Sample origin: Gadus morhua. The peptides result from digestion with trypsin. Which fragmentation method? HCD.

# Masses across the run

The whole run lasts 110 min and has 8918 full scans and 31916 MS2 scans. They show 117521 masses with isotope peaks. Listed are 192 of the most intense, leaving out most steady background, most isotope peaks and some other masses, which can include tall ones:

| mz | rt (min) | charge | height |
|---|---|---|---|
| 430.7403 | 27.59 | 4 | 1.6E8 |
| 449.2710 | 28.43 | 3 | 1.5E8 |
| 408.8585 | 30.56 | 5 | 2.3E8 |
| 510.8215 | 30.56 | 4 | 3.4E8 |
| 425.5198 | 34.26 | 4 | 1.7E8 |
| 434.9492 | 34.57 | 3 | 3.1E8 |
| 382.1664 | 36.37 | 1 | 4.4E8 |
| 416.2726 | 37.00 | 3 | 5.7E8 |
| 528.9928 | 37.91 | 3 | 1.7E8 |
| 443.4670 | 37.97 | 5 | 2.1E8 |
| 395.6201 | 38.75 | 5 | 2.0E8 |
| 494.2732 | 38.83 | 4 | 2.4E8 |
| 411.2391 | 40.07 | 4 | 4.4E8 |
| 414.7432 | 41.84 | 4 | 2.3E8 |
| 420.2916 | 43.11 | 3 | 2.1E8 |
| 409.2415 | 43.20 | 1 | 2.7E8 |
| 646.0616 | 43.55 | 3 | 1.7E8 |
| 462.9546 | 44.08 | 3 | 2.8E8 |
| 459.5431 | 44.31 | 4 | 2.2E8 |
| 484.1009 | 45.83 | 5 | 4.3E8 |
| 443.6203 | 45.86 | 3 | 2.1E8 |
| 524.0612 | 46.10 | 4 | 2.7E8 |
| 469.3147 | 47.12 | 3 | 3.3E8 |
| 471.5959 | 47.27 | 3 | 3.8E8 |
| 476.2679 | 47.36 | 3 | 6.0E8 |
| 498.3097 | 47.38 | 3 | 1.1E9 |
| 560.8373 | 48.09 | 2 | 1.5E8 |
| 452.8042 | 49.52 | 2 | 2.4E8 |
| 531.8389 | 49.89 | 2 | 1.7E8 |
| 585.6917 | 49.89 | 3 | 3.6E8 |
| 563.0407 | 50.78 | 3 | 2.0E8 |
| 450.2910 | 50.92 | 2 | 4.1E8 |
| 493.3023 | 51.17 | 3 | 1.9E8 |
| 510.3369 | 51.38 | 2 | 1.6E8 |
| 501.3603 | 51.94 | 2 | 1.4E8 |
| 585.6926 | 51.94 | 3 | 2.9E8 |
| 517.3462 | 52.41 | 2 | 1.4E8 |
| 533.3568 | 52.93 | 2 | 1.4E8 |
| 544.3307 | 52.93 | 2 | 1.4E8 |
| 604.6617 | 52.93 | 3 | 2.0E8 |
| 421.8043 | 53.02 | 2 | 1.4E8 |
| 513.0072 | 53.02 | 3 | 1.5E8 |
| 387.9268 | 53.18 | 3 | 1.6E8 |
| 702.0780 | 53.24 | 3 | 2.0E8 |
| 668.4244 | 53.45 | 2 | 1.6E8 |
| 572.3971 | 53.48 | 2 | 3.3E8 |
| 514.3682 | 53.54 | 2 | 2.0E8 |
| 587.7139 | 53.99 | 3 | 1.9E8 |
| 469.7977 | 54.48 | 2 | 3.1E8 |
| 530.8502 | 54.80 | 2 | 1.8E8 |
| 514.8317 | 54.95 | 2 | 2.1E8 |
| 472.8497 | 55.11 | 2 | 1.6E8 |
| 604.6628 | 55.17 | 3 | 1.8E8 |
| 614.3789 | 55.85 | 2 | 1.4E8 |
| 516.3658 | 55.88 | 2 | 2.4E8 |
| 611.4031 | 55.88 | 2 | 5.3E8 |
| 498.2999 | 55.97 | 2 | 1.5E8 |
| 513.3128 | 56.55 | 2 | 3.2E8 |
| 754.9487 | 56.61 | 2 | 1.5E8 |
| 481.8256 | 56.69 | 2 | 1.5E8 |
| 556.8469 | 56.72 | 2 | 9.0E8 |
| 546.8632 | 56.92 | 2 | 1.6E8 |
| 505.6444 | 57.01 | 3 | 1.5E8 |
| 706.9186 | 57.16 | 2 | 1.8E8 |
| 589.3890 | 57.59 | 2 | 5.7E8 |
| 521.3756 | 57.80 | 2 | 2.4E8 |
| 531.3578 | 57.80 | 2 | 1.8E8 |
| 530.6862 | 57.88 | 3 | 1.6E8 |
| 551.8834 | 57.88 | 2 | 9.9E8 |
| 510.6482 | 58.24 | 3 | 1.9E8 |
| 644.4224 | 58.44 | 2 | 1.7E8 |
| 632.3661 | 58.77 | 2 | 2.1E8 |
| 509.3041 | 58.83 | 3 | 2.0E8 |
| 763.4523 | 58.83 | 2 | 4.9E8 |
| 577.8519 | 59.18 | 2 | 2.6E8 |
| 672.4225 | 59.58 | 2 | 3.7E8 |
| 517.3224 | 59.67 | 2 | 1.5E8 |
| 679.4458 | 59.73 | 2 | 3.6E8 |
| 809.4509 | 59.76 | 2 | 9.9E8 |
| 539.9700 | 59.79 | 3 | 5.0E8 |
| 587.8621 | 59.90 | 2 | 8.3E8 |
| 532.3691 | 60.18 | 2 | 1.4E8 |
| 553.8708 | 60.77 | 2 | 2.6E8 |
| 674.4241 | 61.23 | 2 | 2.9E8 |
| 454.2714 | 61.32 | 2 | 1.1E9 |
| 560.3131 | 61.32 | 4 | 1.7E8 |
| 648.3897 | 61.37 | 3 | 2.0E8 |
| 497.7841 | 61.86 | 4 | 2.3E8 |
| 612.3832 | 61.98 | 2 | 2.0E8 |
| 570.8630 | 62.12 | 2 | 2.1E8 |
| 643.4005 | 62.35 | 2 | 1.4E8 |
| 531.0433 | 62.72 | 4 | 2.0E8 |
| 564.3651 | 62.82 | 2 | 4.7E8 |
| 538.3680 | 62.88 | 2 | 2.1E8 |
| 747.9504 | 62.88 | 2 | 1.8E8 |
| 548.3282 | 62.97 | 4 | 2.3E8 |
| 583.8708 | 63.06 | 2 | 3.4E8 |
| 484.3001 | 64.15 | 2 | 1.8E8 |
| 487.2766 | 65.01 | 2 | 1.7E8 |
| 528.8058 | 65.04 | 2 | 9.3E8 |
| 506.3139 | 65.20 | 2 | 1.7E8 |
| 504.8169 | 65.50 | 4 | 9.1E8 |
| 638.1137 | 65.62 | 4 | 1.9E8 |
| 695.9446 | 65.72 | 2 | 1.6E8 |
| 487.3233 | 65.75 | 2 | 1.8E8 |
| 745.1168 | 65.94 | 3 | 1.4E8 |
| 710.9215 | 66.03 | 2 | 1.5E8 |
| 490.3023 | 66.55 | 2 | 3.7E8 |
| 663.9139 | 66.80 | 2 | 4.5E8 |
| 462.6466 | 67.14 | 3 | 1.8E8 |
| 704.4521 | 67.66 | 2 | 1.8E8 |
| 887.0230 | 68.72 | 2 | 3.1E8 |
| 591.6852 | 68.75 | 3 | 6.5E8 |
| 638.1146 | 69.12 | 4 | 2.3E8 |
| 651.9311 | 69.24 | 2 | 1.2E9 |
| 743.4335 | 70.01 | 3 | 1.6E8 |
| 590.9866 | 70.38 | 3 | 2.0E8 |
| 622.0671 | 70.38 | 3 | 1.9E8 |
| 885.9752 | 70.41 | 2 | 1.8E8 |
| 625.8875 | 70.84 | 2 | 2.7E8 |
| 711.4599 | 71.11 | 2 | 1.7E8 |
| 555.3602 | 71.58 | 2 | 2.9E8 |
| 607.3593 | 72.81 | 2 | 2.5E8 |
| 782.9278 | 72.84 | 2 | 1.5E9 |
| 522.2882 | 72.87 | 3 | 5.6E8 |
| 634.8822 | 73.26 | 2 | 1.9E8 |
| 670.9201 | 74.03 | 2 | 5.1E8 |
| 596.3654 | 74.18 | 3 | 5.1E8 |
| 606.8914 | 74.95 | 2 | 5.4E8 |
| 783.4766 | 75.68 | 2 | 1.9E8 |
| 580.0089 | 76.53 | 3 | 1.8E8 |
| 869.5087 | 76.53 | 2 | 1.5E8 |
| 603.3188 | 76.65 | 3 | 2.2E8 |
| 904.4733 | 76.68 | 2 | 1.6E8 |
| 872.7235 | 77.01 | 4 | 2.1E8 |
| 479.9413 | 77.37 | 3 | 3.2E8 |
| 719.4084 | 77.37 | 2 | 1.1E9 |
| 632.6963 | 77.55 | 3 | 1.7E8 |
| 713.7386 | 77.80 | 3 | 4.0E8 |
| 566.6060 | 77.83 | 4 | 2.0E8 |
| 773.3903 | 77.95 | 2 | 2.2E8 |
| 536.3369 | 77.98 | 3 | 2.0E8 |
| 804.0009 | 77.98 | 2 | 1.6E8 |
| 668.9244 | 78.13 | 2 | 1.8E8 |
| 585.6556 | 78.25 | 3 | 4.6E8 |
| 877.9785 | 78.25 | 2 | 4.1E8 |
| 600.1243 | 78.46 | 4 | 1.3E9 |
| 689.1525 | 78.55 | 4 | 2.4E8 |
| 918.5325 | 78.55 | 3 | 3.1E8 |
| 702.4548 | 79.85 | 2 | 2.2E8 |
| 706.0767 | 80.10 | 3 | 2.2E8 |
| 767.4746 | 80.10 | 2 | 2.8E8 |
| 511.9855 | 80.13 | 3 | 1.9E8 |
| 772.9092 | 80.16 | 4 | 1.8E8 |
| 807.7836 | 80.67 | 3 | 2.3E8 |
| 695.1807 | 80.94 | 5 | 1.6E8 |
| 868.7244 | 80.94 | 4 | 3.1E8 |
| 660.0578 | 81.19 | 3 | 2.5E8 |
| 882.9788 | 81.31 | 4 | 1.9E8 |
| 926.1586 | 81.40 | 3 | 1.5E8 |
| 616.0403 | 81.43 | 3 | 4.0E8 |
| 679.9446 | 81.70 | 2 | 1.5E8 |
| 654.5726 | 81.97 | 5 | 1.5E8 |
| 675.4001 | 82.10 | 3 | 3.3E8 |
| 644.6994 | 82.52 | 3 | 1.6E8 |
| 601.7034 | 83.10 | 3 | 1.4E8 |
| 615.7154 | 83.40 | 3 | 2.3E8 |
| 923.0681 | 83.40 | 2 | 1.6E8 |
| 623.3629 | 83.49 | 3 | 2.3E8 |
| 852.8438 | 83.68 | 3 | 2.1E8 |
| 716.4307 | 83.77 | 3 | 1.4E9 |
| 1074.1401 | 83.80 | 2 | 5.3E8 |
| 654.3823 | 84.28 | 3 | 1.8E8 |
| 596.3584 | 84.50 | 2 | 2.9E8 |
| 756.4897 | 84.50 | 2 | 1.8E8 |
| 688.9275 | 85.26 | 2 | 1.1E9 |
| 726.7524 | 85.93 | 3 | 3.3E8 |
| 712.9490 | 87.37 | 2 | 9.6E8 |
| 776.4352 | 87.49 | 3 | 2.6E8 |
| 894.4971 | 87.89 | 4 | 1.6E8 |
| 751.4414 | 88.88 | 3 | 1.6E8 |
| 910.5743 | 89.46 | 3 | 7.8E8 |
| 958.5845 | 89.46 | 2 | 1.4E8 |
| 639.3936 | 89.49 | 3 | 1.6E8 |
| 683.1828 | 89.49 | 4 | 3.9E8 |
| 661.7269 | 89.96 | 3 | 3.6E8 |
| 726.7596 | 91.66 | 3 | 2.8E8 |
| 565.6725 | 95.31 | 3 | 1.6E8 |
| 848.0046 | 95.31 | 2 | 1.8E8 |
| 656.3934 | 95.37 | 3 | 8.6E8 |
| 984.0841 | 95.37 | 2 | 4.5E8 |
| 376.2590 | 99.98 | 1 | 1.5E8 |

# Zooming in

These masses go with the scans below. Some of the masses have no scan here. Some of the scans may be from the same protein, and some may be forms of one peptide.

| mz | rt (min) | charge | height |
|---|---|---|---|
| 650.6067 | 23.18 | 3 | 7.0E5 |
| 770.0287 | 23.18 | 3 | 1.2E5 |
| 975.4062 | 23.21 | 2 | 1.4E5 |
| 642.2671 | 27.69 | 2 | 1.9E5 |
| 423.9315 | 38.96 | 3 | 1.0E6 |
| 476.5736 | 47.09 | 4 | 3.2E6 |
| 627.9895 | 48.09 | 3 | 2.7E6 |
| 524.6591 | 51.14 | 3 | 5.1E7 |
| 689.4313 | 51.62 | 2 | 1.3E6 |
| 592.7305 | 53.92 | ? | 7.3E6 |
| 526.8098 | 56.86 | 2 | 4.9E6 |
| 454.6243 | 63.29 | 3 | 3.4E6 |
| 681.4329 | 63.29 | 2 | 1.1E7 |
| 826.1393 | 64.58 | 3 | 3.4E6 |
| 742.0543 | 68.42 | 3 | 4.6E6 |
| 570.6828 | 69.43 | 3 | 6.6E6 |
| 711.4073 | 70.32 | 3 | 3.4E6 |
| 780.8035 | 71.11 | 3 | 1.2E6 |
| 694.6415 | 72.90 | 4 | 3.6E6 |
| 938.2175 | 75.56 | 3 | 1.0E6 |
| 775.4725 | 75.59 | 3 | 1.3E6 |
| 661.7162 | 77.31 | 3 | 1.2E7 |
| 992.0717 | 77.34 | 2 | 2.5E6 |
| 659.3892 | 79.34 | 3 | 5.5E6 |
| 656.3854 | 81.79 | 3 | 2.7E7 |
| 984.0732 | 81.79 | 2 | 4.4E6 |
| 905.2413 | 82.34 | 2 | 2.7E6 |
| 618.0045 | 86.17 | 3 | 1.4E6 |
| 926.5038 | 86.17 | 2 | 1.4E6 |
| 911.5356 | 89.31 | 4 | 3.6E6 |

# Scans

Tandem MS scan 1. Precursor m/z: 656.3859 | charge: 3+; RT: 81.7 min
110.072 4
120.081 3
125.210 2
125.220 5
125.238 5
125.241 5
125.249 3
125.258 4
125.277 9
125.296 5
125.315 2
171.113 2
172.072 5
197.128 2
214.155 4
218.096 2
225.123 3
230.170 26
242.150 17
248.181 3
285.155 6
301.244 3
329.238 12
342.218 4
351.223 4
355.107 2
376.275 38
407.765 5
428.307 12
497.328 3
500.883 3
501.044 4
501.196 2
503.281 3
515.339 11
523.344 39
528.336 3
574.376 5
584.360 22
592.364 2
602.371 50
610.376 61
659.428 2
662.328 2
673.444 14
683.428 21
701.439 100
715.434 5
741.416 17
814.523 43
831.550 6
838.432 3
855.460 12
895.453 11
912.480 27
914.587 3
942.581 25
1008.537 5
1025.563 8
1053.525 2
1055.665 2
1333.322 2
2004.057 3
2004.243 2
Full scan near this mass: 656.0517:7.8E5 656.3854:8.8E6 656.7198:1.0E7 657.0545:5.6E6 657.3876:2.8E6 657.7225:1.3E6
Peptide matches:
* [TMT6plex]-VVSSVLQLGNMSFK[TMT6plex] (99%)
Source protein: Myosin-9 (myh9b, A0A8C5AF07)
Peak assignments:
376.275	y(1)
523.344	y(2)
610.376	y(3)
741.416	y(4)
855.460	y(5)
912.480	y(6)
1025.563	y(7)
329.238	b(1)
428.307	b(2)
515.339	b(3)
602.371	b(4)
701.439	b(5)
814.523	b(6)
942.581	b(7)
1055.665	b(8)
592.364	y(3)-H2O
838.432	y(5)-NH3
895.453	y(6)-NH3
1008.537	y(7)-NH3
497.328	b(3)-H2O
584.360	b(4)-H2O
683.428	b(5)-H2O
301.244	a(1)
574.376	a(4)
673.444	a(5)
914.587	a(7)
171.113	int(LG)
172.072	int(GN)
214.155	int(LQ-CO)
242.150	int(LQ)
285.155	int(LGN)
120.081	immonium F
230.170	cleaved tag

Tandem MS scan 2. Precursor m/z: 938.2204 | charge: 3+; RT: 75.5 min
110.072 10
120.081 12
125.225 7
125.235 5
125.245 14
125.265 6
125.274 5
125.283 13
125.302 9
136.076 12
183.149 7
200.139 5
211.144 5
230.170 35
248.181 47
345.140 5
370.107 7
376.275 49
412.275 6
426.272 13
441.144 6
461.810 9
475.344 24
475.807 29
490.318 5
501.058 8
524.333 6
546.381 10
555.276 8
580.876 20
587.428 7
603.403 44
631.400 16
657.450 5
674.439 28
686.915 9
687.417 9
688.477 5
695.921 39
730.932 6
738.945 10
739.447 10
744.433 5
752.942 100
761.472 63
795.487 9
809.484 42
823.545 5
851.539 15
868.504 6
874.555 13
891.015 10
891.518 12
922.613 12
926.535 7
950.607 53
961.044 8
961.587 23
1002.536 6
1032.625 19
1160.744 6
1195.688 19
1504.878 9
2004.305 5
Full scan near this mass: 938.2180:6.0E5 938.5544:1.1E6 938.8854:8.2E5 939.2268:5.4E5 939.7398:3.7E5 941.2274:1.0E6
Peptide matches:
* [TMT6plex]-K[TMT6plex]TYVPLTENIYASISAGAVK[TMT6plex] (99%)
Source protein: long-chain-fatty-acid--CoA ligase (A0A8C4Z0W8)
Peak assignments:
376.275	y(1)
475.344	y(2)
546.381	y(3)
603.403	y(4)
674.439	y(5)
761.472	y(6)
874.555	y(7)
961.587	y(8)
1032.625	y(9)
1195.688	y(10)
587.428	b(1)
688.477	b(2)
851.539	b(3)
426.272	b(3)++
950.607	b(4)
475.807	b(4)++
524.333	b(5)++
1160.744	b(6)
580.876	b(6)++
631.400	b(7)++
695.921	b(8)++
1504.878	b(9)
752.942	b(9)++
809.484	b(10)++
891.015	b(11)++
926.535	b(12)++
686.915	b(8)-H2O++
961.044	b(13)-H2O++
823.545	a(3)
922.613	a(4)
183.149	int(PL-CO)
211.144	int(PL)
345.140	int(TEN)
555.276	int(PLTEN)
136.076	immonium Y
230.170	cleaved tag
687.417	b(8)-H2O++ M+1
891.518	b(11)++ M+1

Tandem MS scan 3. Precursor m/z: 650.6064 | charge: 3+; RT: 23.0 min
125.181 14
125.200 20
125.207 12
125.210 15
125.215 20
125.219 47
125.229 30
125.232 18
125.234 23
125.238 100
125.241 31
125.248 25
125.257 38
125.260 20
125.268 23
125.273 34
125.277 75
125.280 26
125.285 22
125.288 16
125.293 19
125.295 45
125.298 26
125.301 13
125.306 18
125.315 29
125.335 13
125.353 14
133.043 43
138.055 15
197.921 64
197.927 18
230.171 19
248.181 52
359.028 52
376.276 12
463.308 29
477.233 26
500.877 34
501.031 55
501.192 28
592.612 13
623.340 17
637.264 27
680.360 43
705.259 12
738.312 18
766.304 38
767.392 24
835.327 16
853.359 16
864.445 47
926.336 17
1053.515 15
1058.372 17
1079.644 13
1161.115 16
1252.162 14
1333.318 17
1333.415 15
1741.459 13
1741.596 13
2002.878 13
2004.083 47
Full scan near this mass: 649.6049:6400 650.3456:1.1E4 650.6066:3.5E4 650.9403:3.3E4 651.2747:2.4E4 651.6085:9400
Peptide matches:
* [TMT6plex]-SC[Carbamidomethyl]C[Carbamidomethyl]EC[Carbamidomethyl]C[Carbamidomethyl]PSGC[Carbamidomethyl]SK[TMT6plex] (99%)
Source protein: Metallothionein (mt, P51902)
Peak assignments:
376.276	y(1)
463.308	y(2)
623.340	y(3)
680.360	y(4)
767.392	y(5)
864.445	y(6)
477.233	b(2)
637.264	b(3)
766.304	b(4)
926.336	b(5)
738.312	a(4)
133.043	immonium C(cam)
230.171	cleaved tag

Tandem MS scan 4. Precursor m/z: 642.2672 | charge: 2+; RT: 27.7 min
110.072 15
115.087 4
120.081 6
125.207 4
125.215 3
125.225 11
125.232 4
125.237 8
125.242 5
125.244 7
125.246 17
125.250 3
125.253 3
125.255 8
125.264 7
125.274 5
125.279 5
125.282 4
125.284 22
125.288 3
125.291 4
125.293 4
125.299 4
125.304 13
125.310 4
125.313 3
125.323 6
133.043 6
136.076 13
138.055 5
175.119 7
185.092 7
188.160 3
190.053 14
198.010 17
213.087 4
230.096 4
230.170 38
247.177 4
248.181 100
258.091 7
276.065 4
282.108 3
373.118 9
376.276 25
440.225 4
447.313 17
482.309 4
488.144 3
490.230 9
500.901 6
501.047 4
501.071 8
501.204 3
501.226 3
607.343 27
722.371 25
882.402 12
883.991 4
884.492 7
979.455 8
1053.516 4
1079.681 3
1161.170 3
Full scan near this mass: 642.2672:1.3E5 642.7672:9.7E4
Peptide matches:
* [Acetyl]-M[Oxidation]DPC[Carbamidomethyl]DC[Carbamidomethyl]AK[TMT6plex] (99%)
Source protein: Metallothionein (mt, P51902)
Peak assignments:
376.276	y(1)
447.313	y(2)
607.343	y(3)
722.371	y(4)
882.402	y(5)
979.455	y(6)
490.230	y(6)++
190.053	b(1)
373.118	int(DPC[Carbamidomethyl])
488.144	int(DPC[Carbamidomethyl]D)
133.043	immonium C(cam)
230.170	cleaved tag

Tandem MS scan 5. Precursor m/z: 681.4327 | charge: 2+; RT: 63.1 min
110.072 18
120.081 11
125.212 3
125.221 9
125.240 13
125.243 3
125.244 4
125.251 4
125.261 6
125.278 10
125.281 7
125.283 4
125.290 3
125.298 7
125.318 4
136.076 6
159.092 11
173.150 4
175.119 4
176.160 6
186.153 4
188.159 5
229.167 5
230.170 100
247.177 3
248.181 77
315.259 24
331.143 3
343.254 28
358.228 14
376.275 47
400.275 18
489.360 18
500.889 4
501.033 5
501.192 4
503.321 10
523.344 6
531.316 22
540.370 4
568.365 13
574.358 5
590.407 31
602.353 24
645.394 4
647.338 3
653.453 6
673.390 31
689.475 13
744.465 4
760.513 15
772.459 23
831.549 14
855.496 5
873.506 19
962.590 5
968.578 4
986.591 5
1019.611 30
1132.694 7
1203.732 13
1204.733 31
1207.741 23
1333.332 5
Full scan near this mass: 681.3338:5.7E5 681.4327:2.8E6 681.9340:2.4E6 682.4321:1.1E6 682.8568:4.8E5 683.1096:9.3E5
Peptide matches:
* [TMT6plex]-IGMAAVTLK[TMT6plex] (99%)
Source protein: long-chain-fatty-acid--CoA ligase (A0A8C4Z0W8)
Peak assignments:
376.275	y(1)
489.360	y(2)
590.407	y(3)
689.475	y(4)
760.513	y(5)
831.549	y(6)
962.590	y(7)
1019.611	y(8)
343.254	b(1)
400.275	b(2)
531.316	b(3)
602.353	b(4)
673.390	b(5)
772.459	b(6)
873.506	b(7)
986.591	b(8)
855.496	b(7)-H2O
968.578	b(8)-H2O
315.259	a(1)
503.321	a(3)
574.358	a(4)
645.394	a(5)
744.465	a(6)
331.143	int(GMAA)
230.170	cleaved tag

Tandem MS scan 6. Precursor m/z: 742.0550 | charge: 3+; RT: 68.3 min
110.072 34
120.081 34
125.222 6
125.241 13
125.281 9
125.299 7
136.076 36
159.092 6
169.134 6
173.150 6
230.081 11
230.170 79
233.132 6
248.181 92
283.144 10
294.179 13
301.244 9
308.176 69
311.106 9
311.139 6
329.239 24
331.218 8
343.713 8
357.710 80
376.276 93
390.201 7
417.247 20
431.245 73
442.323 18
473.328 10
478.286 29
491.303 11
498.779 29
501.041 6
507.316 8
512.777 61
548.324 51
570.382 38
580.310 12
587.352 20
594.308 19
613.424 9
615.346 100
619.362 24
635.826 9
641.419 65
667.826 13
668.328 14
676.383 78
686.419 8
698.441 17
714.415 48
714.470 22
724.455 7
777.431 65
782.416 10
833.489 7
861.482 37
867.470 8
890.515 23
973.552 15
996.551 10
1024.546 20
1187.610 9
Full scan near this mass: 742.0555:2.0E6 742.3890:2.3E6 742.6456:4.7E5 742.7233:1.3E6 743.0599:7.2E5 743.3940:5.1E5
Peptide matches:
* [TMT6plex]-TFHVFYYM[Oxidation]LTGAGDK[TMT6plex] (99%)
Source protein: Myosin-9 (myh9b, A0A8C5AF07)
Peak assignments:
376.276	y(1)
491.303	y(2)
548.324	y(3)
619.362	y(4)
676.383	y(5)
777.431	y(6)
890.515	y(7)
331.218	b(1)
478.286	b(2)
615.346	b(3)
308.176	b(3)++
714.415	b(4)
357.710	b(4)++
861.482	b(5)
431.245	b(5)++
1024.546	b(6)
512.777	b(6)++
1187.610	b(7)
594.308	b(7)++
667.826	b(8)++
973.552	y(8)-CH4SO
587.352	a(3)
686.419	a(4)
833.489	a(5)
996.551	a(6)
283.144	int(FY-CO)
311.106	int(YM[Oxidation])
311.139	int(FY)
110.072	immonium H
120.081	immonium F
136.076	immonium Y
230.170	cleaved tag
668.328	b(8)++ M+1

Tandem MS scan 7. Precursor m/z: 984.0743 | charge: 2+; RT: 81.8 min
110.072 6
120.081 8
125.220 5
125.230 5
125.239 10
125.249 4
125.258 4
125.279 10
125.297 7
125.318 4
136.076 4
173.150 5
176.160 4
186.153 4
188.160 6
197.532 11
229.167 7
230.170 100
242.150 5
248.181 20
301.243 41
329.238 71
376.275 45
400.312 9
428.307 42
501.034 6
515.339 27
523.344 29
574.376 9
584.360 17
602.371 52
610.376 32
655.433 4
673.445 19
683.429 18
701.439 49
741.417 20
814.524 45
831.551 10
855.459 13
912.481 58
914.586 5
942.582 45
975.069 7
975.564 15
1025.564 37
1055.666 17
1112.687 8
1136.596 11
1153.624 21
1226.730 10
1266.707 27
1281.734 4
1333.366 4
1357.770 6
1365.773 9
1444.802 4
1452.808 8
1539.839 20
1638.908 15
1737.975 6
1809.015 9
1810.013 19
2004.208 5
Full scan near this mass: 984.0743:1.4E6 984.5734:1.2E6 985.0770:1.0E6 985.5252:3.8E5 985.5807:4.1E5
The same neutral mass as scan 1, in a different charge state and at about the same time. Recurring here: scan 1's b(8), y(1), y(2), y(3), y(4), y(5), y(6) and y(7).
Peptide matches:
* [TMT6plex]-VVSSVLQLGNMSFK[TMT6plex] (99%)
Source protein: Myosin-9 (myh9b, A0A8C5AF07)
Peak assignments:
376.275	y(1)
523.344	y(2)
610.376	y(3)
741.417	y(4)
855.459	y(5)
912.481	y(6)
1025.564	y(7)
1153.624	y(8)
1266.707	y(9)
1365.773	y(10)
1452.808	y(11)
1539.839	y(12)
1638.908	y(13)
329.238	b(1)
428.307	b(2)
515.339	b(3)
602.371	b(4)
701.439	b(5)
814.524	b(6)
942.582	b(7)
1055.666	b(8)
1112.687	b(9)
1226.730	b(10)
1357.770	b(11)
1444.802	b(12)
1136.596	y(8)-NH3
584.360	b(4)-H2O
683.429	b(5)-H2O
301.243	a(1)
400.312	a(2)
574.376	a(4)
673.445	a(5)
914.586	a(7)
975.069	precursor-H2O++
975.564	precursor-NH3++
242.150	int(LQ)
120.081	immonium F
230.170	cleaved tag

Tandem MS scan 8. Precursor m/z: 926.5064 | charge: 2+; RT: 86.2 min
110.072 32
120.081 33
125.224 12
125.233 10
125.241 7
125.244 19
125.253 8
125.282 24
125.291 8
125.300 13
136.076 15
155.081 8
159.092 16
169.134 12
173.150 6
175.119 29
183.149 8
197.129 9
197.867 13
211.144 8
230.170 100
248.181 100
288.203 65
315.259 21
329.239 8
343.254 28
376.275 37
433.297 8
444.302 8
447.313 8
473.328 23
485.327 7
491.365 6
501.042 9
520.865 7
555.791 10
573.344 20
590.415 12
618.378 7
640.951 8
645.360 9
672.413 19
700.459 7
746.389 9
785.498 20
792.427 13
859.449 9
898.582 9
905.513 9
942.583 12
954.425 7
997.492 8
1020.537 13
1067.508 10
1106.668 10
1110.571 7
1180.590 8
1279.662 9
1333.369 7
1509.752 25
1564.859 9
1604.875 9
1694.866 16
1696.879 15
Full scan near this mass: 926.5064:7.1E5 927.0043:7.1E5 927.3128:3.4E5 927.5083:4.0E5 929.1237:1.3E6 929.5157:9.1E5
Peptide matches:
* [TMT6plex]-ITEVIISFQAWC[Carbamidomethyl]R (99%)
Source protein: Myosin-9 (myh9b, A0A8C5AF07)
Peak assignments:
175.119	y(1)
954.425	y(7)
1067.508	y(8)
1180.590	y(9)
1279.662	y(10)
1509.752	y(12)
343.254	b(1)
444.302	b(2)
573.344	b(3)
672.413	b(4)
785.498	b(5)
898.582	b(6)
315.259	a(1)
120.081	immonium F
159.092	immonium W
230.170	cleaved tag

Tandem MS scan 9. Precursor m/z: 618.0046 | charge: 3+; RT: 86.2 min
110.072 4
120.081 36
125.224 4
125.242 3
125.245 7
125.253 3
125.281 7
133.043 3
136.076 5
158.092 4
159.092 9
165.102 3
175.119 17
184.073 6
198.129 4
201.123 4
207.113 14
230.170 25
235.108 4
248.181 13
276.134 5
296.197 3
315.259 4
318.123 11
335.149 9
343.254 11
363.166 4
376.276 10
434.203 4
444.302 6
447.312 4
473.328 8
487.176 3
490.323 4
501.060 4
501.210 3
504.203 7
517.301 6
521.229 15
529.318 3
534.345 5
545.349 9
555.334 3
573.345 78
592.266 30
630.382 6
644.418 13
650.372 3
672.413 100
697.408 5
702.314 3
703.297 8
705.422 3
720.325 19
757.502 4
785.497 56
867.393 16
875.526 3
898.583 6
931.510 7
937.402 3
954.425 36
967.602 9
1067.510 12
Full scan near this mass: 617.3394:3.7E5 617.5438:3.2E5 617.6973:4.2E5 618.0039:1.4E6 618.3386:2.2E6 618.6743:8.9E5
The same neutral mass as scan 8, at another charge and at about the same time. Shared peaks include that scan's b(2), b(3), b(4), b(5), b(6), y(1), y(7) and y(8).
Peptide matches:
* [TMT6plex]-ITEVIISFQAWC[Carbamidomethyl]R (99%)
Source protein: Myosin-9 (myh9b, A0A8C5AF07)
Peak assignments:
175.119	y(1)
335.149	y(2)
521.229	y(3)
592.266	y(4)
720.325	y(5)
867.393	y(6)
434.203	y(6)++
954.425	y(7)
1067.510	y(8)
343.254	b(1)
444.302	b(2)
573.345	b(3)
672.413	b(4)
785.497	b(5)
898.583	b(6)
158.092	y(1)-NH3
318.123	y(2)-NH3
504.203	y(3)-NH3
703.297	y(5)-NH3
937.402	y(7)-NH3
555.334	b(3)-H2O
967.602	b(7)-H2O
315.259	a(1)
545.349	a(3)
644.418	a(4)
757.502	a(5)
201.123	int(IS)
207.113	int(SF-CO)
235.108	int(SF)
276.134	int(FQ)
363.166	int(SFQ)
120.081	immonium F
133.043	immonium C(cam)
159.092	immonium W
230.170	cleaved tag

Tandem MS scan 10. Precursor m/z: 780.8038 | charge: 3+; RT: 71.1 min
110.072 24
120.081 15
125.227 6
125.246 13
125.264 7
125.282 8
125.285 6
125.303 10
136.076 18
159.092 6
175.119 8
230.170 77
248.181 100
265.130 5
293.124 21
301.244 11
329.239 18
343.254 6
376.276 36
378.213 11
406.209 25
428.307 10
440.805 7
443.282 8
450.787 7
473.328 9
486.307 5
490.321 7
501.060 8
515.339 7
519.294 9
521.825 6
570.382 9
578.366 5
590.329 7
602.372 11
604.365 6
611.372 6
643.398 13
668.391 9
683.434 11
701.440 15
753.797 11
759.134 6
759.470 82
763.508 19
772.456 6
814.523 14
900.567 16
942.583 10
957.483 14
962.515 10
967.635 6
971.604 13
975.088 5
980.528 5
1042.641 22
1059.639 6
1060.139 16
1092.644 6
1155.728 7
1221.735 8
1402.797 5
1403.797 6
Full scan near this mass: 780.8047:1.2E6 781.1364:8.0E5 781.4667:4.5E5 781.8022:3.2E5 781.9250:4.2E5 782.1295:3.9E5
Against scan 1, the neutral mass is about 373.25 Da heavier. The peaks in common include that scan's b(1), b(2), b(3), b(4), b(5), b(6), b(7) and y(1).
Peptide matches:
* [TMT6plex]-VVSSVLQLGNM[Oxidation]SFK[TMT6plex]K[TMT6plex] (99%)
Source protein: Myosin-9 (myh9b, A0A8C5AF07)
Peak assignments:
376.276	y(1)
440.805	y(3)++
967.635	y(4)
329.239	b(1)
428.307	b(2)
515.339	b(3)
602.372	b(4)
701.440	b(5)
814.523	b(6)
942.583	b(7)
1221.735	y(7)-CH4SO
683.434	b(5)-H2O
301.244	a(1)
759.470	precursor-CH4SO+++
120.081	immonium F
230.170	cleaved tag

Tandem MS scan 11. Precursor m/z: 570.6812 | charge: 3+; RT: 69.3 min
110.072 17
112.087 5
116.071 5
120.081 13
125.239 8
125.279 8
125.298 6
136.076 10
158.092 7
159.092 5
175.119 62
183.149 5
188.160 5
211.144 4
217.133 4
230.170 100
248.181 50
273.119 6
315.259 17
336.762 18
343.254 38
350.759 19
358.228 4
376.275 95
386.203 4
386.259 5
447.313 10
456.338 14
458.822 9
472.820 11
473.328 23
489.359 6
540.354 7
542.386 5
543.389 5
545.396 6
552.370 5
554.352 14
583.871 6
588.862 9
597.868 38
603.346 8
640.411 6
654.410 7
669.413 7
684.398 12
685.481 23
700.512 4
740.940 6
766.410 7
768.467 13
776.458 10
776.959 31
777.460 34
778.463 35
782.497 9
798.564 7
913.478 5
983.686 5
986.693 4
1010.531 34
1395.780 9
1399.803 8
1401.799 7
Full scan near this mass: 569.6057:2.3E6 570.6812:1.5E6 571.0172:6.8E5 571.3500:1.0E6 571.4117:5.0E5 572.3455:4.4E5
Peptide matches:
* [TMT6plex]-LK[TMT6plex]PFYSILDR (99%)
Source protein: long-chain-fatty-acid--CoA ligase (A0A8C4Z0W8)
Peak assignments:
175.119	y(1)
603.346	y(5)
766.410	y(6)
913.478	y(7)
1010.531	y(8)
684.398	y(9)++
343.254	b(1)
700.512	b(2)
350.759	b(2)++
472.820	b(4)++
554.352	b(5)++
597.868	b(6)++
654.410	b(7)++
768.467	b(9)++
158.092	y(1)-NH3
273.119	y(2)-NH3
386.203	y(3)-NH3
588.862	b(6)-H2O++
315.259	a(1)
112.087	immonium R-NH3
120.081	immonium F
136.076	immonium Y
230.170	cleaved tag

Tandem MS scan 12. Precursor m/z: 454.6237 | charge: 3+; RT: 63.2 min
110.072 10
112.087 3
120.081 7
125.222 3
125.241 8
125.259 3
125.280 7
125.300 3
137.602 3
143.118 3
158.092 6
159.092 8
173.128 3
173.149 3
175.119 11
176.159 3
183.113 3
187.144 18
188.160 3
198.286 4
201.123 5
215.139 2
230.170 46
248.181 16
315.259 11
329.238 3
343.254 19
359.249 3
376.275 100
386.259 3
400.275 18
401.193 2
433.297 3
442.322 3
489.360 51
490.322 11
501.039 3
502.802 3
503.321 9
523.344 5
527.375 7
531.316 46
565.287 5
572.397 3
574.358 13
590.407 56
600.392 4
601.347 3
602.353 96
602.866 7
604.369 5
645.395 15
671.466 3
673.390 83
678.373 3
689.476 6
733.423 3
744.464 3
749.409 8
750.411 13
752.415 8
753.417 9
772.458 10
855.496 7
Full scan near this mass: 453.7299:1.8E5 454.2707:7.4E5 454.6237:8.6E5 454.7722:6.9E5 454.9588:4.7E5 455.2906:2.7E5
The same neutral mass as scan 5, in a different charge state and at about the same time. Shared peaks include that scan's b(3), b(4), b(5), b(6), y(1), y(2), y(3) and y(4).
Peptide matches:
* [TMT6plex]-IGMAAVTLK[TMT6plex] (99%)
Source protein: long-chain-fatty-acid--CoA ligase (A0A8C4Z0W8)
Peak assignments:
376.275	y(1)
489.360	y(2)
590.407	y(3)
689.476	y(4)
343.254	b(1)
400.275	b(2)
531.316	b(3)
602.353	b(4)
673.390	b(5)
772.458	b(6)
359.249	y(1)-NH3
572.397	y(3)-H2O
671.466	y(4)-H2O
855.496	b(7)-H2O
315.259	a(1)
503.321	a(3)
574.358	a(4)
645.395	a(5)
744.464	a(6)
173.128	int(VT-CO)
183.113	int(VT-H2O)
187.144	int(TL-CO)
201.123	int(VT)
215.139	int(TL)
230.170	cleaved tag

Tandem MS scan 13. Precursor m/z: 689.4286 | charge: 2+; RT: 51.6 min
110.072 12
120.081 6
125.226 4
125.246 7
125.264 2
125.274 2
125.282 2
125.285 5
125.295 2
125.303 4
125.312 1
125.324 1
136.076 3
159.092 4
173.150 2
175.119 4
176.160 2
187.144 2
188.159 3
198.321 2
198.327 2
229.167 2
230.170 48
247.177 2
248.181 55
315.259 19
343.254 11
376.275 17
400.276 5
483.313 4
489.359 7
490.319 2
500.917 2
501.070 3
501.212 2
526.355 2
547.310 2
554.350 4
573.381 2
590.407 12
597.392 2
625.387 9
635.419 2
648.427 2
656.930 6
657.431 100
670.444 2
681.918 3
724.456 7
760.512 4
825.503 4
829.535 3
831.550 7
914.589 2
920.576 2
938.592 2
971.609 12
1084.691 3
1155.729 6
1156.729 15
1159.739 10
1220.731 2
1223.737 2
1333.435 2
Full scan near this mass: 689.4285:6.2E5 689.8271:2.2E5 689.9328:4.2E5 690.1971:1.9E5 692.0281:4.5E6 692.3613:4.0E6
Compared with scan 5, this peptide measures about 15.99 Da heavier. Recurring here: that scan's b(1), b(2), y(1), y(2), y(3), y(5) and y(6). Shifted by that mass: that scan's b(3) to 547.310.
Peptide matches:
* [TMT6plex]-IGM[Oxidation]AAVTLK[TMT6plex] (99%)
Source protein: long-chain-fatty-acid--CoA ligase (A0A8C4Z0W8)
Peak assignments:
376.275	y(1)
489.359	y(2)
590.407	y(3)
760.512	y(5)
831.550	y(6)
343.254	b(1)
400.276	b(2)
547.310	b(3)
573.381	y(3)-NH3
914.589	y(7)-CH4SO
971.609	y(8)-CH4SO
483.313	b(3)-CH4SO
554.350	b(4)-CH4SO
625.387	b(5)-CH4SO
724.456	b(6)-CH4SO
825.503	b(7)-CH4SO
938.592	b(8)-CH4SO
315.259	a(1)
657.431	precursor-CH4SO++
230.170	cleaved tag

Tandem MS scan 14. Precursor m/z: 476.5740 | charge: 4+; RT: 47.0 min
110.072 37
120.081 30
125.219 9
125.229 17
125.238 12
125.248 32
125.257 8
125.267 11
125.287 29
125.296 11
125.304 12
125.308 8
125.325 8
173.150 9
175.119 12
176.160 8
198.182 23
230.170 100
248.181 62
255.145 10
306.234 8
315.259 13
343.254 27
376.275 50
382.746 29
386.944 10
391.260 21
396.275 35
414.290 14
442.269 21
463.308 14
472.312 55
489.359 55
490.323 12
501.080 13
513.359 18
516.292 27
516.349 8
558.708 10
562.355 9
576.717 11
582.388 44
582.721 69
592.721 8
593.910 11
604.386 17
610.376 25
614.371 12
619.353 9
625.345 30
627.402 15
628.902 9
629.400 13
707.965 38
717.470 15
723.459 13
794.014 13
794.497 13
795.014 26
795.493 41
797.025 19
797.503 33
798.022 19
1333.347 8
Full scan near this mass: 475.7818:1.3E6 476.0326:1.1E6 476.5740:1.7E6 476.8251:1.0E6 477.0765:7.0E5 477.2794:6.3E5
Peptide matches:
* [TMT6plex]-K[TMT6plex]K[TMT6plex]LELDLK[TMT6plex] (65%)
* another sequence or form (35%)
Source protein: Myosin-9 (myh9b, A0A8C5AF07), if the peptide is right
Peak assignments:
376.275	y(1)
489.359	y(2)
604.386	y(3)
717.470	y(4)
593.910	b(4)++
396.275	b(4)+++
707.965	b(6)++
472.312	b(6)+++
230.170	cleaved tag

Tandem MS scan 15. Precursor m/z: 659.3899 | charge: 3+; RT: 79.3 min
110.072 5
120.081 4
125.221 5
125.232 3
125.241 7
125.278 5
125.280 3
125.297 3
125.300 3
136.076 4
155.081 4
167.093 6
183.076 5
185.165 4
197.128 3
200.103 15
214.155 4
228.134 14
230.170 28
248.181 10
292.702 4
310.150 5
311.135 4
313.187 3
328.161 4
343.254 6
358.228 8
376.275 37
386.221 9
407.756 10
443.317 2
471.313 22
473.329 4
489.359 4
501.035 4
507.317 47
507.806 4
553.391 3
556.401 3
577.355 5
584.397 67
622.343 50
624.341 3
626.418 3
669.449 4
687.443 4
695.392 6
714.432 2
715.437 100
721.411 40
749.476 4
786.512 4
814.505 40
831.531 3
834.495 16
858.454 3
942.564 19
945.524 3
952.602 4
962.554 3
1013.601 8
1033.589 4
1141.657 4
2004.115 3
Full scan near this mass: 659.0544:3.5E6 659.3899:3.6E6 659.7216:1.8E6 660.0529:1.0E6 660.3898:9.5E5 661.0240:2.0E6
Peptide matches:
* [TMT6plex]-QLLMVQAQLVDMK[TMT6plex] with an M+1 precursor (99%)
Source protein: Myosin-9 (myh9b, A0A8C5AF07)
Peak assignments:
376.275	y(1)
507.317	y(2)
622.343	y(3)
721.411	y(4)
834.495	y(5)
962.554	y(6)
1033.589	y(7)
358.228	b(1)
471.313	b(2)
584.397	b(3)
715.437	b(4)
814.505	b(5)
942.564	b(6)
1013.601	b(7)
1141.657	b(8)
945.524	y(6)-NH3
443.317	a(2)
556.401	a(3)
687.443	a(4)
786.512	a(5)
200.103	int(QA)
228.134	int(VQ)
313.187	int(AQL)
328.161	int(QAQ)
230.170	cleaved tag

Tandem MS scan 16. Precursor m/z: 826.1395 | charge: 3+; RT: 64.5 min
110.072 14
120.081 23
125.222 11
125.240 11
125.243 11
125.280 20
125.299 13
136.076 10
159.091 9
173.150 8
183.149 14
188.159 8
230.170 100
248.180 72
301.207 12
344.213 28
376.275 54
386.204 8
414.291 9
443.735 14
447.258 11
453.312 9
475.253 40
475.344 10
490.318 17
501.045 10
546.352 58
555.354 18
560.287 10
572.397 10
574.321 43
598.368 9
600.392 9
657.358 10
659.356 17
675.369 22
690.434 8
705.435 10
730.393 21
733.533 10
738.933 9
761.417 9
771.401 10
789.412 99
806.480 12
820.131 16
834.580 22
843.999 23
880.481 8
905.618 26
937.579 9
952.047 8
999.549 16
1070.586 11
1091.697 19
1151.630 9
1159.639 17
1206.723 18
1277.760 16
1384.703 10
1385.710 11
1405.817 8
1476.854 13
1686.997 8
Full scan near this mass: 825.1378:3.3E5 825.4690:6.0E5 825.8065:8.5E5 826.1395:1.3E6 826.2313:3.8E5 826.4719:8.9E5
Peptide matches:
* [TMT6plex]-NMVTNPLAQADWATK[TMT6plex]K[TMT6plex] with an M+1 precursor (99%)
Source protein: Myosin-9 (myh9b, A0A8C5AF07)
Peak assignments:
376.275	y(1)
733.533	y(2)
834.580	y(3)
905.618	y(4)
453.312	y(4)++
1091.697	y(5)
546.352	y(5)++
1206.723	y(6)
1277.760	y(7)
1405.817	y(8)
1476.854	y(9)
738.933	y(9)++
1686.997	y(11)
843.999	y(11)++
344.213	b(1)
475.253	b(2)
574.321	b(3)
675.369	b(4)
789.412	b(5)
999.549	b(7)
1070.586	b(8)
1384.703	b(11)
657.358	b(4)-H2O
771.401	b(5)-H2O
447.258	a(2)
761.417	a(5)
820.131	precursor-NH3+++
159.091	immonium W
230.170	cleaved tag
1385.710	b(11) M+1

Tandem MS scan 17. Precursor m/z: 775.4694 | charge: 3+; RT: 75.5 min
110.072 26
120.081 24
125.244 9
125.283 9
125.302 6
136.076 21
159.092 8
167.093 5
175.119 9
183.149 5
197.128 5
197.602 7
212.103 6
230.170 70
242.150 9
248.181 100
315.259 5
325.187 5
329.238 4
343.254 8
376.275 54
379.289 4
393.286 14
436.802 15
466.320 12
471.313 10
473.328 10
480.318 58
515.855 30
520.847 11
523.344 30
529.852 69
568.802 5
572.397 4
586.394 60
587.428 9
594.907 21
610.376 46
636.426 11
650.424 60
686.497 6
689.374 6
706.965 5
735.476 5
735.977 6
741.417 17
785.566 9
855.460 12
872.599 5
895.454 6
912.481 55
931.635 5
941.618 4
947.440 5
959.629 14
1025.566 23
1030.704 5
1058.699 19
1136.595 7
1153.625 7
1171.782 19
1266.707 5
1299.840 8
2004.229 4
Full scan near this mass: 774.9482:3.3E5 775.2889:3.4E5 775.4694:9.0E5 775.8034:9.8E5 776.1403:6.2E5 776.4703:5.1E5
Relative to scan 1, this peptide measures about 357.25 Da heavier. The peaks in common include that scan's y(1), y(2), y(3), y(4), y(5), y(6) and y(7). Shifted by that mass: that scan's b(1) to 686.497 (b(2) here), b(2) to 785.566 (b(3) here), b(3) to 872.599 (b(4) here), b(4) to 959.629 (b(5) here), b(5) to 1058.699 (b(6) here).
Peptide matches:
* [TMT6plex]-K[TMT6plex]VVSSVLQLGNMSFK[TMT6plex] (99%)
Source protein: Myosin-9 (myh9b, A0A8C5AF07)
Peak assignments:
376.275	y(1)
523.344	y(2)
610.376	y(3)
741.417	y(4)
855.460	y(5)
912.481	y(6)
1025.566	y(7)
1153.625	y(8)
1266.707	y(9)
587.428	b(1)
686.497	b(2)
785.566	b(3)
393.286	b(3)++
872.599	b(4)
436.802	b(4)++
959.629	b(5)
480.318	b(5)++
1058.699	b(6)
529.852	b(6)++
1171.782	b(7)
586.394	b(7)++
1299.840	b(8)
650.424	b(8)++
706.965	b(9)++
735.476	b(10)++
895.454	y(6)-NH3
1136.595	y(8)-NH3
568.802	y(8)-NH3++
941.618	b(5)-H2O
471.313	b(5)-H2O++
520.847	b(6)-H2O++
931.635	a(5)
1030.704	a(6)
242.150	int(LQ)
120.081	immonium F
230.170	cleaved tag
735.977	b(10)++ M+1

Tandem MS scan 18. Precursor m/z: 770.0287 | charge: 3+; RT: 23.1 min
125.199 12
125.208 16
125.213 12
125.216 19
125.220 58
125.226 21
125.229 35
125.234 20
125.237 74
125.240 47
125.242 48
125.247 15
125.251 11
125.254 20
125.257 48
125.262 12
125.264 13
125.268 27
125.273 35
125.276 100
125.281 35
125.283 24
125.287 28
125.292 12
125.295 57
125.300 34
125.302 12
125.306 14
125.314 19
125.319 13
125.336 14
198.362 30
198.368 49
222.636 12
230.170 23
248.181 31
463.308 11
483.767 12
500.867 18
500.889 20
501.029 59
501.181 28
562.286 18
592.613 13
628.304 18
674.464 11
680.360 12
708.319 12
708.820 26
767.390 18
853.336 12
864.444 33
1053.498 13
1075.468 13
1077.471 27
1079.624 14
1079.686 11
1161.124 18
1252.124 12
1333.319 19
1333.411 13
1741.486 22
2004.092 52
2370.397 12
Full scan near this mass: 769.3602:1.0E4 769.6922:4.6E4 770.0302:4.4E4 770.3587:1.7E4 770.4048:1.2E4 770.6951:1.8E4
Peptide matches:
* [TMT6plex]-K[TMT6plex]SC[Carbamidomethyl]C[Carbamidomethyl]EC[Carbamidomethyl]C[Carbamidomethyl]PSGC[Carbamidomethyl]SK[TMT6plex] with an M+1 precursor (85%)
* another sequence or form (15%)
Source protein: Metallothionein (mt, P51902)
Peak assignments:
463.308	y(2)
680.360	y(4)
767.390	y(5)
864.444	y(6)
674.464	b(2)
562.286	b(5)++
230.170	cleaved tag

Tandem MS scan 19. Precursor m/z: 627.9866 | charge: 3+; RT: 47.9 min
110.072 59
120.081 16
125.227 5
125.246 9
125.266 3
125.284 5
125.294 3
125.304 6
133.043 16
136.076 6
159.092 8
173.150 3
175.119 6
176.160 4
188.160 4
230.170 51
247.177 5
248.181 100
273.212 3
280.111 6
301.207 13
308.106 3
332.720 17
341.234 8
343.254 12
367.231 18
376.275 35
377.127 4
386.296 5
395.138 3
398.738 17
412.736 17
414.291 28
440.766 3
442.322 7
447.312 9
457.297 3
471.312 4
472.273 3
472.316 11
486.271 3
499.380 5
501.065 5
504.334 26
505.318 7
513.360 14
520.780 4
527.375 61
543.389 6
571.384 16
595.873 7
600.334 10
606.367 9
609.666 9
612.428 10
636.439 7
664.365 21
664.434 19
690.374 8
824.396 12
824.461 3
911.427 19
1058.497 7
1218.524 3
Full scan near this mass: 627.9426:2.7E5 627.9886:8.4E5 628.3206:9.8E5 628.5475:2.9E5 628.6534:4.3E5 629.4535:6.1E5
Peptide matches:
* [TMT6plex]-ALLHC[Carbamidomethyl]FSC[Carbamidomethyl]C[Carbamidomethyl]GAK[TMT6plex] (99%)
Source protein: long-chain-fatty-acid--CoA ligase (A0A8C4Z0W8)
Peak assignments:
376.275	y(1)
447.312	y(2)
504.334	y(3)
664.365	y(4)
824.396	y(5)
911.427	y(6)
1058.497	y(7)
1218.524	y(8)
301.207	b(1)
414.291	b(2)
527.375	b(3)
664.434	b(4)
332.720	b(4)++
824.461	b(5)
412.736	b(5)++
486.271	b(6)++
520.780	b(7)-H2O++
273.212	a(1)
386.296	a(2)
499.380	a(3)
636.439	a(4)
280.111	int(C[Carbamidomethyl]F-CO)
308.106	int(C[Carbamidomethyl]F)
377.127	int(C[Carbamidomethyl]FS-H2O)
395.138	int(C[Carbamidomethyl]FS)
110.072	immonium H
120.081	immonium F
133.043	immonium C(cam)
230.170	cleaved tag

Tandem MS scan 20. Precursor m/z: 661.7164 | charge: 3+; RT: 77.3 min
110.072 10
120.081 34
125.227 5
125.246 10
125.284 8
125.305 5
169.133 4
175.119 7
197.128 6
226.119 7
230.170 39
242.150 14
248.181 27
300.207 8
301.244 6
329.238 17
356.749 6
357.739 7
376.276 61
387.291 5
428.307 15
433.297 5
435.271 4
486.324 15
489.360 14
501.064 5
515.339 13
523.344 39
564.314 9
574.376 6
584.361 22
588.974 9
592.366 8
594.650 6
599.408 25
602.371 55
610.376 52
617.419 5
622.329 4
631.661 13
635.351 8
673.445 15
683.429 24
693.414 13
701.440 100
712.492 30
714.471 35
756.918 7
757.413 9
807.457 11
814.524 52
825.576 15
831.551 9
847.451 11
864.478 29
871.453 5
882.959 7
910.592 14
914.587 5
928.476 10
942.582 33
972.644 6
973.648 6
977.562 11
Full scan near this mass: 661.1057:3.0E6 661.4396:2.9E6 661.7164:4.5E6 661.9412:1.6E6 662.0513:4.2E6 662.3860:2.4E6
Compared with scan 1, the neutral mass is about 15.99 Da heavier. The peaks in common include scan 1's b(3), b(4), b(5), b(6), b(7), y(1), y(2) and y(3). Moved by the same mass: that scan's y(4) to 757.413, y(5) to 871.453, y(6) to 928.476.
Peptide matches:
* [TMT6plex]-VVSSVLQLGNM[Oxidation]SFK[TMT6plex] (99%)
Source protein: Myosin-9 (myh9b, A0A8C5AF07)
Peak assignments:
376.276	y(1)
523.344	y(2)
610.376	y(3)
757.413	y(4)
871.453	y(5)
928.476	y(6)
329.238	b(1)
428.307	b(2)
515.339	b(3)
602.371	b(4)
701.440	b(5)
814.524	b(6)
942.582	b(7)
592.366	y(3)-H2O
693.414	y(4)-CH4SO
807.457	y(5)-CH4SO
864.478	y(6)-CH4SO
977.562	y(7)-CH4SO
584.361	b(4)-H2O
683.429	b(5)-H2O
301.244	a(1)
574.376	a(4)
673.445	a(5)
914.587	a(7)
242.150	int(LQ)
120.081	immonium F
230.170	cleaved tag

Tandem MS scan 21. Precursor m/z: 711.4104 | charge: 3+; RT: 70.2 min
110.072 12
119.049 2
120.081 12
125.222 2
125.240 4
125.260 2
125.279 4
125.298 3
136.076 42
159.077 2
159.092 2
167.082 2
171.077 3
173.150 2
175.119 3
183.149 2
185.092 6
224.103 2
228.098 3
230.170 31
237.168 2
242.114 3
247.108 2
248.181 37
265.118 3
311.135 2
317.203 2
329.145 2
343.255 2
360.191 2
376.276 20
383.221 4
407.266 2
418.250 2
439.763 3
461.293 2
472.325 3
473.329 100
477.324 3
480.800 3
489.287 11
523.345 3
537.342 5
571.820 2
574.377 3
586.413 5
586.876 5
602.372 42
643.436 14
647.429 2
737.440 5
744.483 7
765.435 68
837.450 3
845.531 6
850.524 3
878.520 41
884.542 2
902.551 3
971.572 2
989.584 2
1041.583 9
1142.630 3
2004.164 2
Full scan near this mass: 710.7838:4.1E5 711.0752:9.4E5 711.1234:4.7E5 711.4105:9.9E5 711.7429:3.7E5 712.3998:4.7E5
Peptide matches:
* [TMT6plex]-STALYIYTSGTTGLPK[TMT6plex] with an M+1 precursor (99%)
Source protein: long-chain-fatty-acid--CoA ligase (A0A8C4Z0W8)
Peak assignments:
376.276	y(1)
473.329	y(2)
237.168	y(2)++
586.413	y(3)
643.436	y(4)
744.483	y(5)
845.531	y(6)
902.551	y(7)
989.584	y(8)
317.203	b(1)
418.250	b(2)
489.287	b(3)
602.372	b(4)
765.435	b(5)
878.520	b(6)
1041.583	b(7)
1142.630	b(8)
884.542	y(7)-H2O
971.572	y(8)-H2O
461.293	a(3)
574.377	a(4)
737.440	a(5)
850.524	a(6)
159.077	int(GT)
247.108	int(YT-H2O)
265.118	int(YT)
136.076	immonium Y
230.170	cleaved tag

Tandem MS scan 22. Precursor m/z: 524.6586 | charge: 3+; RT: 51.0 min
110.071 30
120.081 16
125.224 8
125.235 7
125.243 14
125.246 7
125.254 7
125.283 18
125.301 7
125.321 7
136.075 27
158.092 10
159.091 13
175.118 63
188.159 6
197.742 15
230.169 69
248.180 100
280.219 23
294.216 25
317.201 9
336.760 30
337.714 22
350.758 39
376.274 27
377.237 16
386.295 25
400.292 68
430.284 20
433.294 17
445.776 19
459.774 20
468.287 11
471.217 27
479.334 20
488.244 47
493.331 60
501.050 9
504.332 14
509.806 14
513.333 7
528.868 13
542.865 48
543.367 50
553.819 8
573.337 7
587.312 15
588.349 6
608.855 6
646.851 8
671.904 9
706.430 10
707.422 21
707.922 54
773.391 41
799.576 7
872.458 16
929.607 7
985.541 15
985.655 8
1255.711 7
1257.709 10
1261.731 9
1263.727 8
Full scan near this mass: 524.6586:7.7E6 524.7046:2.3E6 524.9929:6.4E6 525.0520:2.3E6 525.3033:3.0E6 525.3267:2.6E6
Peptide matches:
* [TMT6plex]-K[TMT6plex]LVWVPSER (99%)
Source protein: Myosin-9 (myh9b, A0A8C5AF07)
Peak assignments:
175.118	y(1)
488.244	y(4)
587.312	y(5)
773.391	y(6)
872.458	y(7)
985.541	y(8)
294.216	b(1)++
350.758	b(2)++
799.576	b(3)
400.292	b(3)++
985.655	b(4)
493.331	b(4)++
542.865	b(5)++
158.092	y(1)-NH3
471.217	y(4)-NH3
159.091	immonium W
230.169	cleaved tag
543.367	b(5)++ M+1

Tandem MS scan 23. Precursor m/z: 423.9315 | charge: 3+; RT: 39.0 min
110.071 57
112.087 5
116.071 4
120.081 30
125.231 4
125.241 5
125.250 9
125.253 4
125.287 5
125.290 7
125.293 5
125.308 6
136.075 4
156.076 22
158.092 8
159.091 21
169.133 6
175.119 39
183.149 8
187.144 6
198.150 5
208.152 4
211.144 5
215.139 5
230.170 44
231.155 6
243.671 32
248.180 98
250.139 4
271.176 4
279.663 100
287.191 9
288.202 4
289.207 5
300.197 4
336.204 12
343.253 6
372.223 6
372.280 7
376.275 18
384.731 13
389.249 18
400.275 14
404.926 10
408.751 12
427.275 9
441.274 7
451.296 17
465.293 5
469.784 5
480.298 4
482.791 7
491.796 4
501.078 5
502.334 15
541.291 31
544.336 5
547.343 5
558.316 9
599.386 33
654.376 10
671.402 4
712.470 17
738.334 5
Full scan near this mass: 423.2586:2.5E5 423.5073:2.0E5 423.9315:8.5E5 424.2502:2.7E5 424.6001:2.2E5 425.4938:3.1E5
Peptide matches:
* [TMT6plex]-RGDLPITIR (99%)
Source protein: Myosin-9 (myh9b, A0A8C5AF07)
Peak assignments:
175.119	y(1)
288.202	y(2)
389.249	y(3)
502.334	y(4)
599.386	y(5)
300.197	y(5)++
712.470	y(6)
558.316	b(3)
279.663	b(3)++
671.402	b(4)
336.204	b(4)++
384.731	b(5)++
441.274	b(6)++
491.796	b(7)++
158.092	y(1)-NH3
271.176	y(2)-NH3
372.223	y(3)-NH3
541.291	b(3)-NH3
654.376	b(4)-NH3
482.791	b(7)-H2O++
112.087	immonium R-NH3
230.170	cleaved tag

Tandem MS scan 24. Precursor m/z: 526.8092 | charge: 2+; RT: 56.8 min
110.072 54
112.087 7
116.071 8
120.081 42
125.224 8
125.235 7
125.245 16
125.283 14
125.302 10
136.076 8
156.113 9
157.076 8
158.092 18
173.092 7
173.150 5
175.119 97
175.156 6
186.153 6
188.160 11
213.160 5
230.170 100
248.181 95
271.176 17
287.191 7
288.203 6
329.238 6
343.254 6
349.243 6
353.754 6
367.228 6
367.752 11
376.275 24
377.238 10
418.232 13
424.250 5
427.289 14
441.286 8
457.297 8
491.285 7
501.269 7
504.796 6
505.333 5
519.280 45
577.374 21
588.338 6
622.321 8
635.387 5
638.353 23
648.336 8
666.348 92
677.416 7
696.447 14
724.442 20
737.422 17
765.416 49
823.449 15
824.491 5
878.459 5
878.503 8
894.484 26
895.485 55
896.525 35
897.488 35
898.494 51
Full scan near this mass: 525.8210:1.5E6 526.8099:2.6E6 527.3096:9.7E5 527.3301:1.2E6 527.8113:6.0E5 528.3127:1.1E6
Peptide matches:
* [TMT6plex]-GMTFVLR (99%)
Source protein: long-chain-fatty-acid--CoA ligase (A0A8C4Z0W8)
Peak assignments:
175.119	y(1)
288.203	y(2)
635.387	y(5)
287.191	b(1)
418.232	b(2)
519.280	b(3)
666.348	b(4)
765.416	b(5)
878.503	b(6)
158.092	y(1)-NH3
271.176	y(2)-NH3
501.269	b(3)-H2O
648.336	b(4)-H2O
491.285	a(3)
638.353	a(4)
737.422	a(5)
112.087	immonium R-NH3
120.081	immonium F
230.170	cleaved tag

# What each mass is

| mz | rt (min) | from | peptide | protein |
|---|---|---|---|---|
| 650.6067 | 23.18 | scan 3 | [TMT6plex]-SC[Carbamidomethyl]C[Carbamidomethyl]EC[Carbamidomethyl]C[Carbamidomethyl]PSGC[Carbamidomethyl]SK[TMT6plex] | mt |
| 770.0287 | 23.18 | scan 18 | [TMT6plex]-K[TMT6plex]SC[Carbamidomethyl]C[Carbamidomethyl]EC[Carbamidomethyl]C[Carbamidomethyl]PSGC[Carbamidomethyl]SK[TMT6plex] with an M+1 precursor | mt |
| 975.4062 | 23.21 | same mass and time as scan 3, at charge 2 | [TMT6plex]-SC[Carbamidomethyl]C[Carbamidomethyl]EC[Carbamidomethyl]C[Carbamidomethyl]PSGC[Carbamidomethyl]SK[TMT6plex] | mt |
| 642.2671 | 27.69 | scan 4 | [Acetyl]-M[Oxidation]DPC[Carbamidomethyl]DC[Carbamidomethyl]AK[TMT6plex] | mt |
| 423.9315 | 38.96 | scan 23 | [TMT6plex]-RGDLPITIR | myh9b |
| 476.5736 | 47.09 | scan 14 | [TMT6plex]-K[TMT6plex]K[TMT6plex]LELDLK[TMT6plex] (uncertain) | myh9b, if the peptide is right |
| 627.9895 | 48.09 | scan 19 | [TMT6plex]-ALLHC[Carbamidomethyl]FSC[Carbamidomethyl]C[Carbamidomethyl]GAK[TMT6plex] | long-chain-fatty-acid--CoA ligase (A0A8C4Z0W8) |
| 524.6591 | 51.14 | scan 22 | [TMT6plex]-K[TMT6plex]LVWVPSER | myh9b |
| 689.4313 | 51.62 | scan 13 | [TMT6plex]-IGM[Oxidation]AAVTLK[TMT6plex] | long-chain-fatty-acid--CoA ligase (A0A8C4Z0W8) |
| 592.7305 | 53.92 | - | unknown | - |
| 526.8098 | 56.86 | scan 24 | [TMT6plex]-GMTFVLR | long-chain-fatty-acid--CoA ligase (A0A8C4Z0W8) |
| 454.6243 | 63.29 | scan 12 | [TMT6plex]-IGMAAVTLK[TMT6plex] | long-chain-fatty-acid--CoA ligase (A0A8C4Z0W8) |
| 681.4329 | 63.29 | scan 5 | [TMT6plex]-IGMAAVTLK[TMT6plex] | long-chain-fatty-acid--CoA ligase (A0A8C4Z0W8) |
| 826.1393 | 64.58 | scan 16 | [TMT6plex]-NMVTNPLAQADWATK[TMT6plex]K[TMT6plex] with an M+1 precursor | myh9b |
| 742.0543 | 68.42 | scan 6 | [TMT6plex]-TFHVFYYM[Oxidation]LTGAGDK[TMT6plex] | myh9b |
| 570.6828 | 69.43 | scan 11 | [TMT6plex]-LK[TMT6plex]PFYSILDR | long-chain-fatty-acid--CoA ligase (A0A8C4Z0W8) |
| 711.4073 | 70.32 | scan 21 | [TMT6plex]-STALYIYTSGTTGLPK[TMT6plex] with an M+1 precursor | long-chain-fatty-acid--CoA ligase (A0A8C4Z0W8) |
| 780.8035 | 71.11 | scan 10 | [TMT6plex]-VVSSVLQLGNM[Oxidation]SFK[TMT6plex]K[TMT6plex] | myh9b |
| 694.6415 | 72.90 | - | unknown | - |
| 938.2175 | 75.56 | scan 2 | [TMT6plex]-K[TMT6plex]TYVPLTENIYASISAGAVK[TMT6plex] | long-chain-fatty-acid--CoA ligase (A0A8C4Z0W8) |
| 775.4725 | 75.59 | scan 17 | [TMT6plex]-K[TMT6plex]VVSSVLQLGNMSFK[TMT6plex] | myh9b |
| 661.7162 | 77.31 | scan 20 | [TMT6plex]-VVSSVLQLGNM[Oxidation]SFK[TMT6plex] | myh9b |
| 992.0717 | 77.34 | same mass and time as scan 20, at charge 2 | [TMT6plex]-VVSSVLQLGNM[Oxidation]SFK[TMT6plex] | myh9b |
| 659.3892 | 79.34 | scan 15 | [TMT6plex]-QLLMVQAQLVDMK[TMT6plex] with an M+1 precursor | myh9b |
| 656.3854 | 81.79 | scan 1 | [TMT6plex]-VVSSVLQLGNMSFK[TMT6plex] | myh9b |
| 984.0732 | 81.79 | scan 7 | [TMT6plex]-VVSSVLQLGNMSFK[TMT6plex] | myh9b |
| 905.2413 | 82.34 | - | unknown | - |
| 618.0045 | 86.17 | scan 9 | [TMT6plex]-ITEVIISFQAWC[Carbamidomethyl]R | myh9b |
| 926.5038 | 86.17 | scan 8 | [TMT6plex]-ITEVIISFQAWC[Carbamidomethyl]R | myh9b |
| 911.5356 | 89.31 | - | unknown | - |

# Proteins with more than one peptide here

- Scans 1, 6, 7, 8, 9, 10, 15, 16, 17, 20, 22 and 23: 9 peptides of Myosin-9 (myh9b, A0A8C5AF07). These scans cover residues 15-38, 281-295, 349-364, 806-818, 1385-1397 and 1937-1945 of its 1971 residues. Scan 14 may belong here too.
- Scans 2, 5, 11, 12, 13, 19, 21 and 24: 6 peptides of long-chain-fatty-acid--CoA ligase (A0A8C4Z0W8). These scans cover residues 48-57, 141-152, 217-232, 282-288, 523-531 and 599-618 of its 619 residues.
- Scans 3, 4 and 18: 3 peptides of Metallothionein (mt, P51902). These scans cover residues 1-8 and 30-42 of its 60 residues.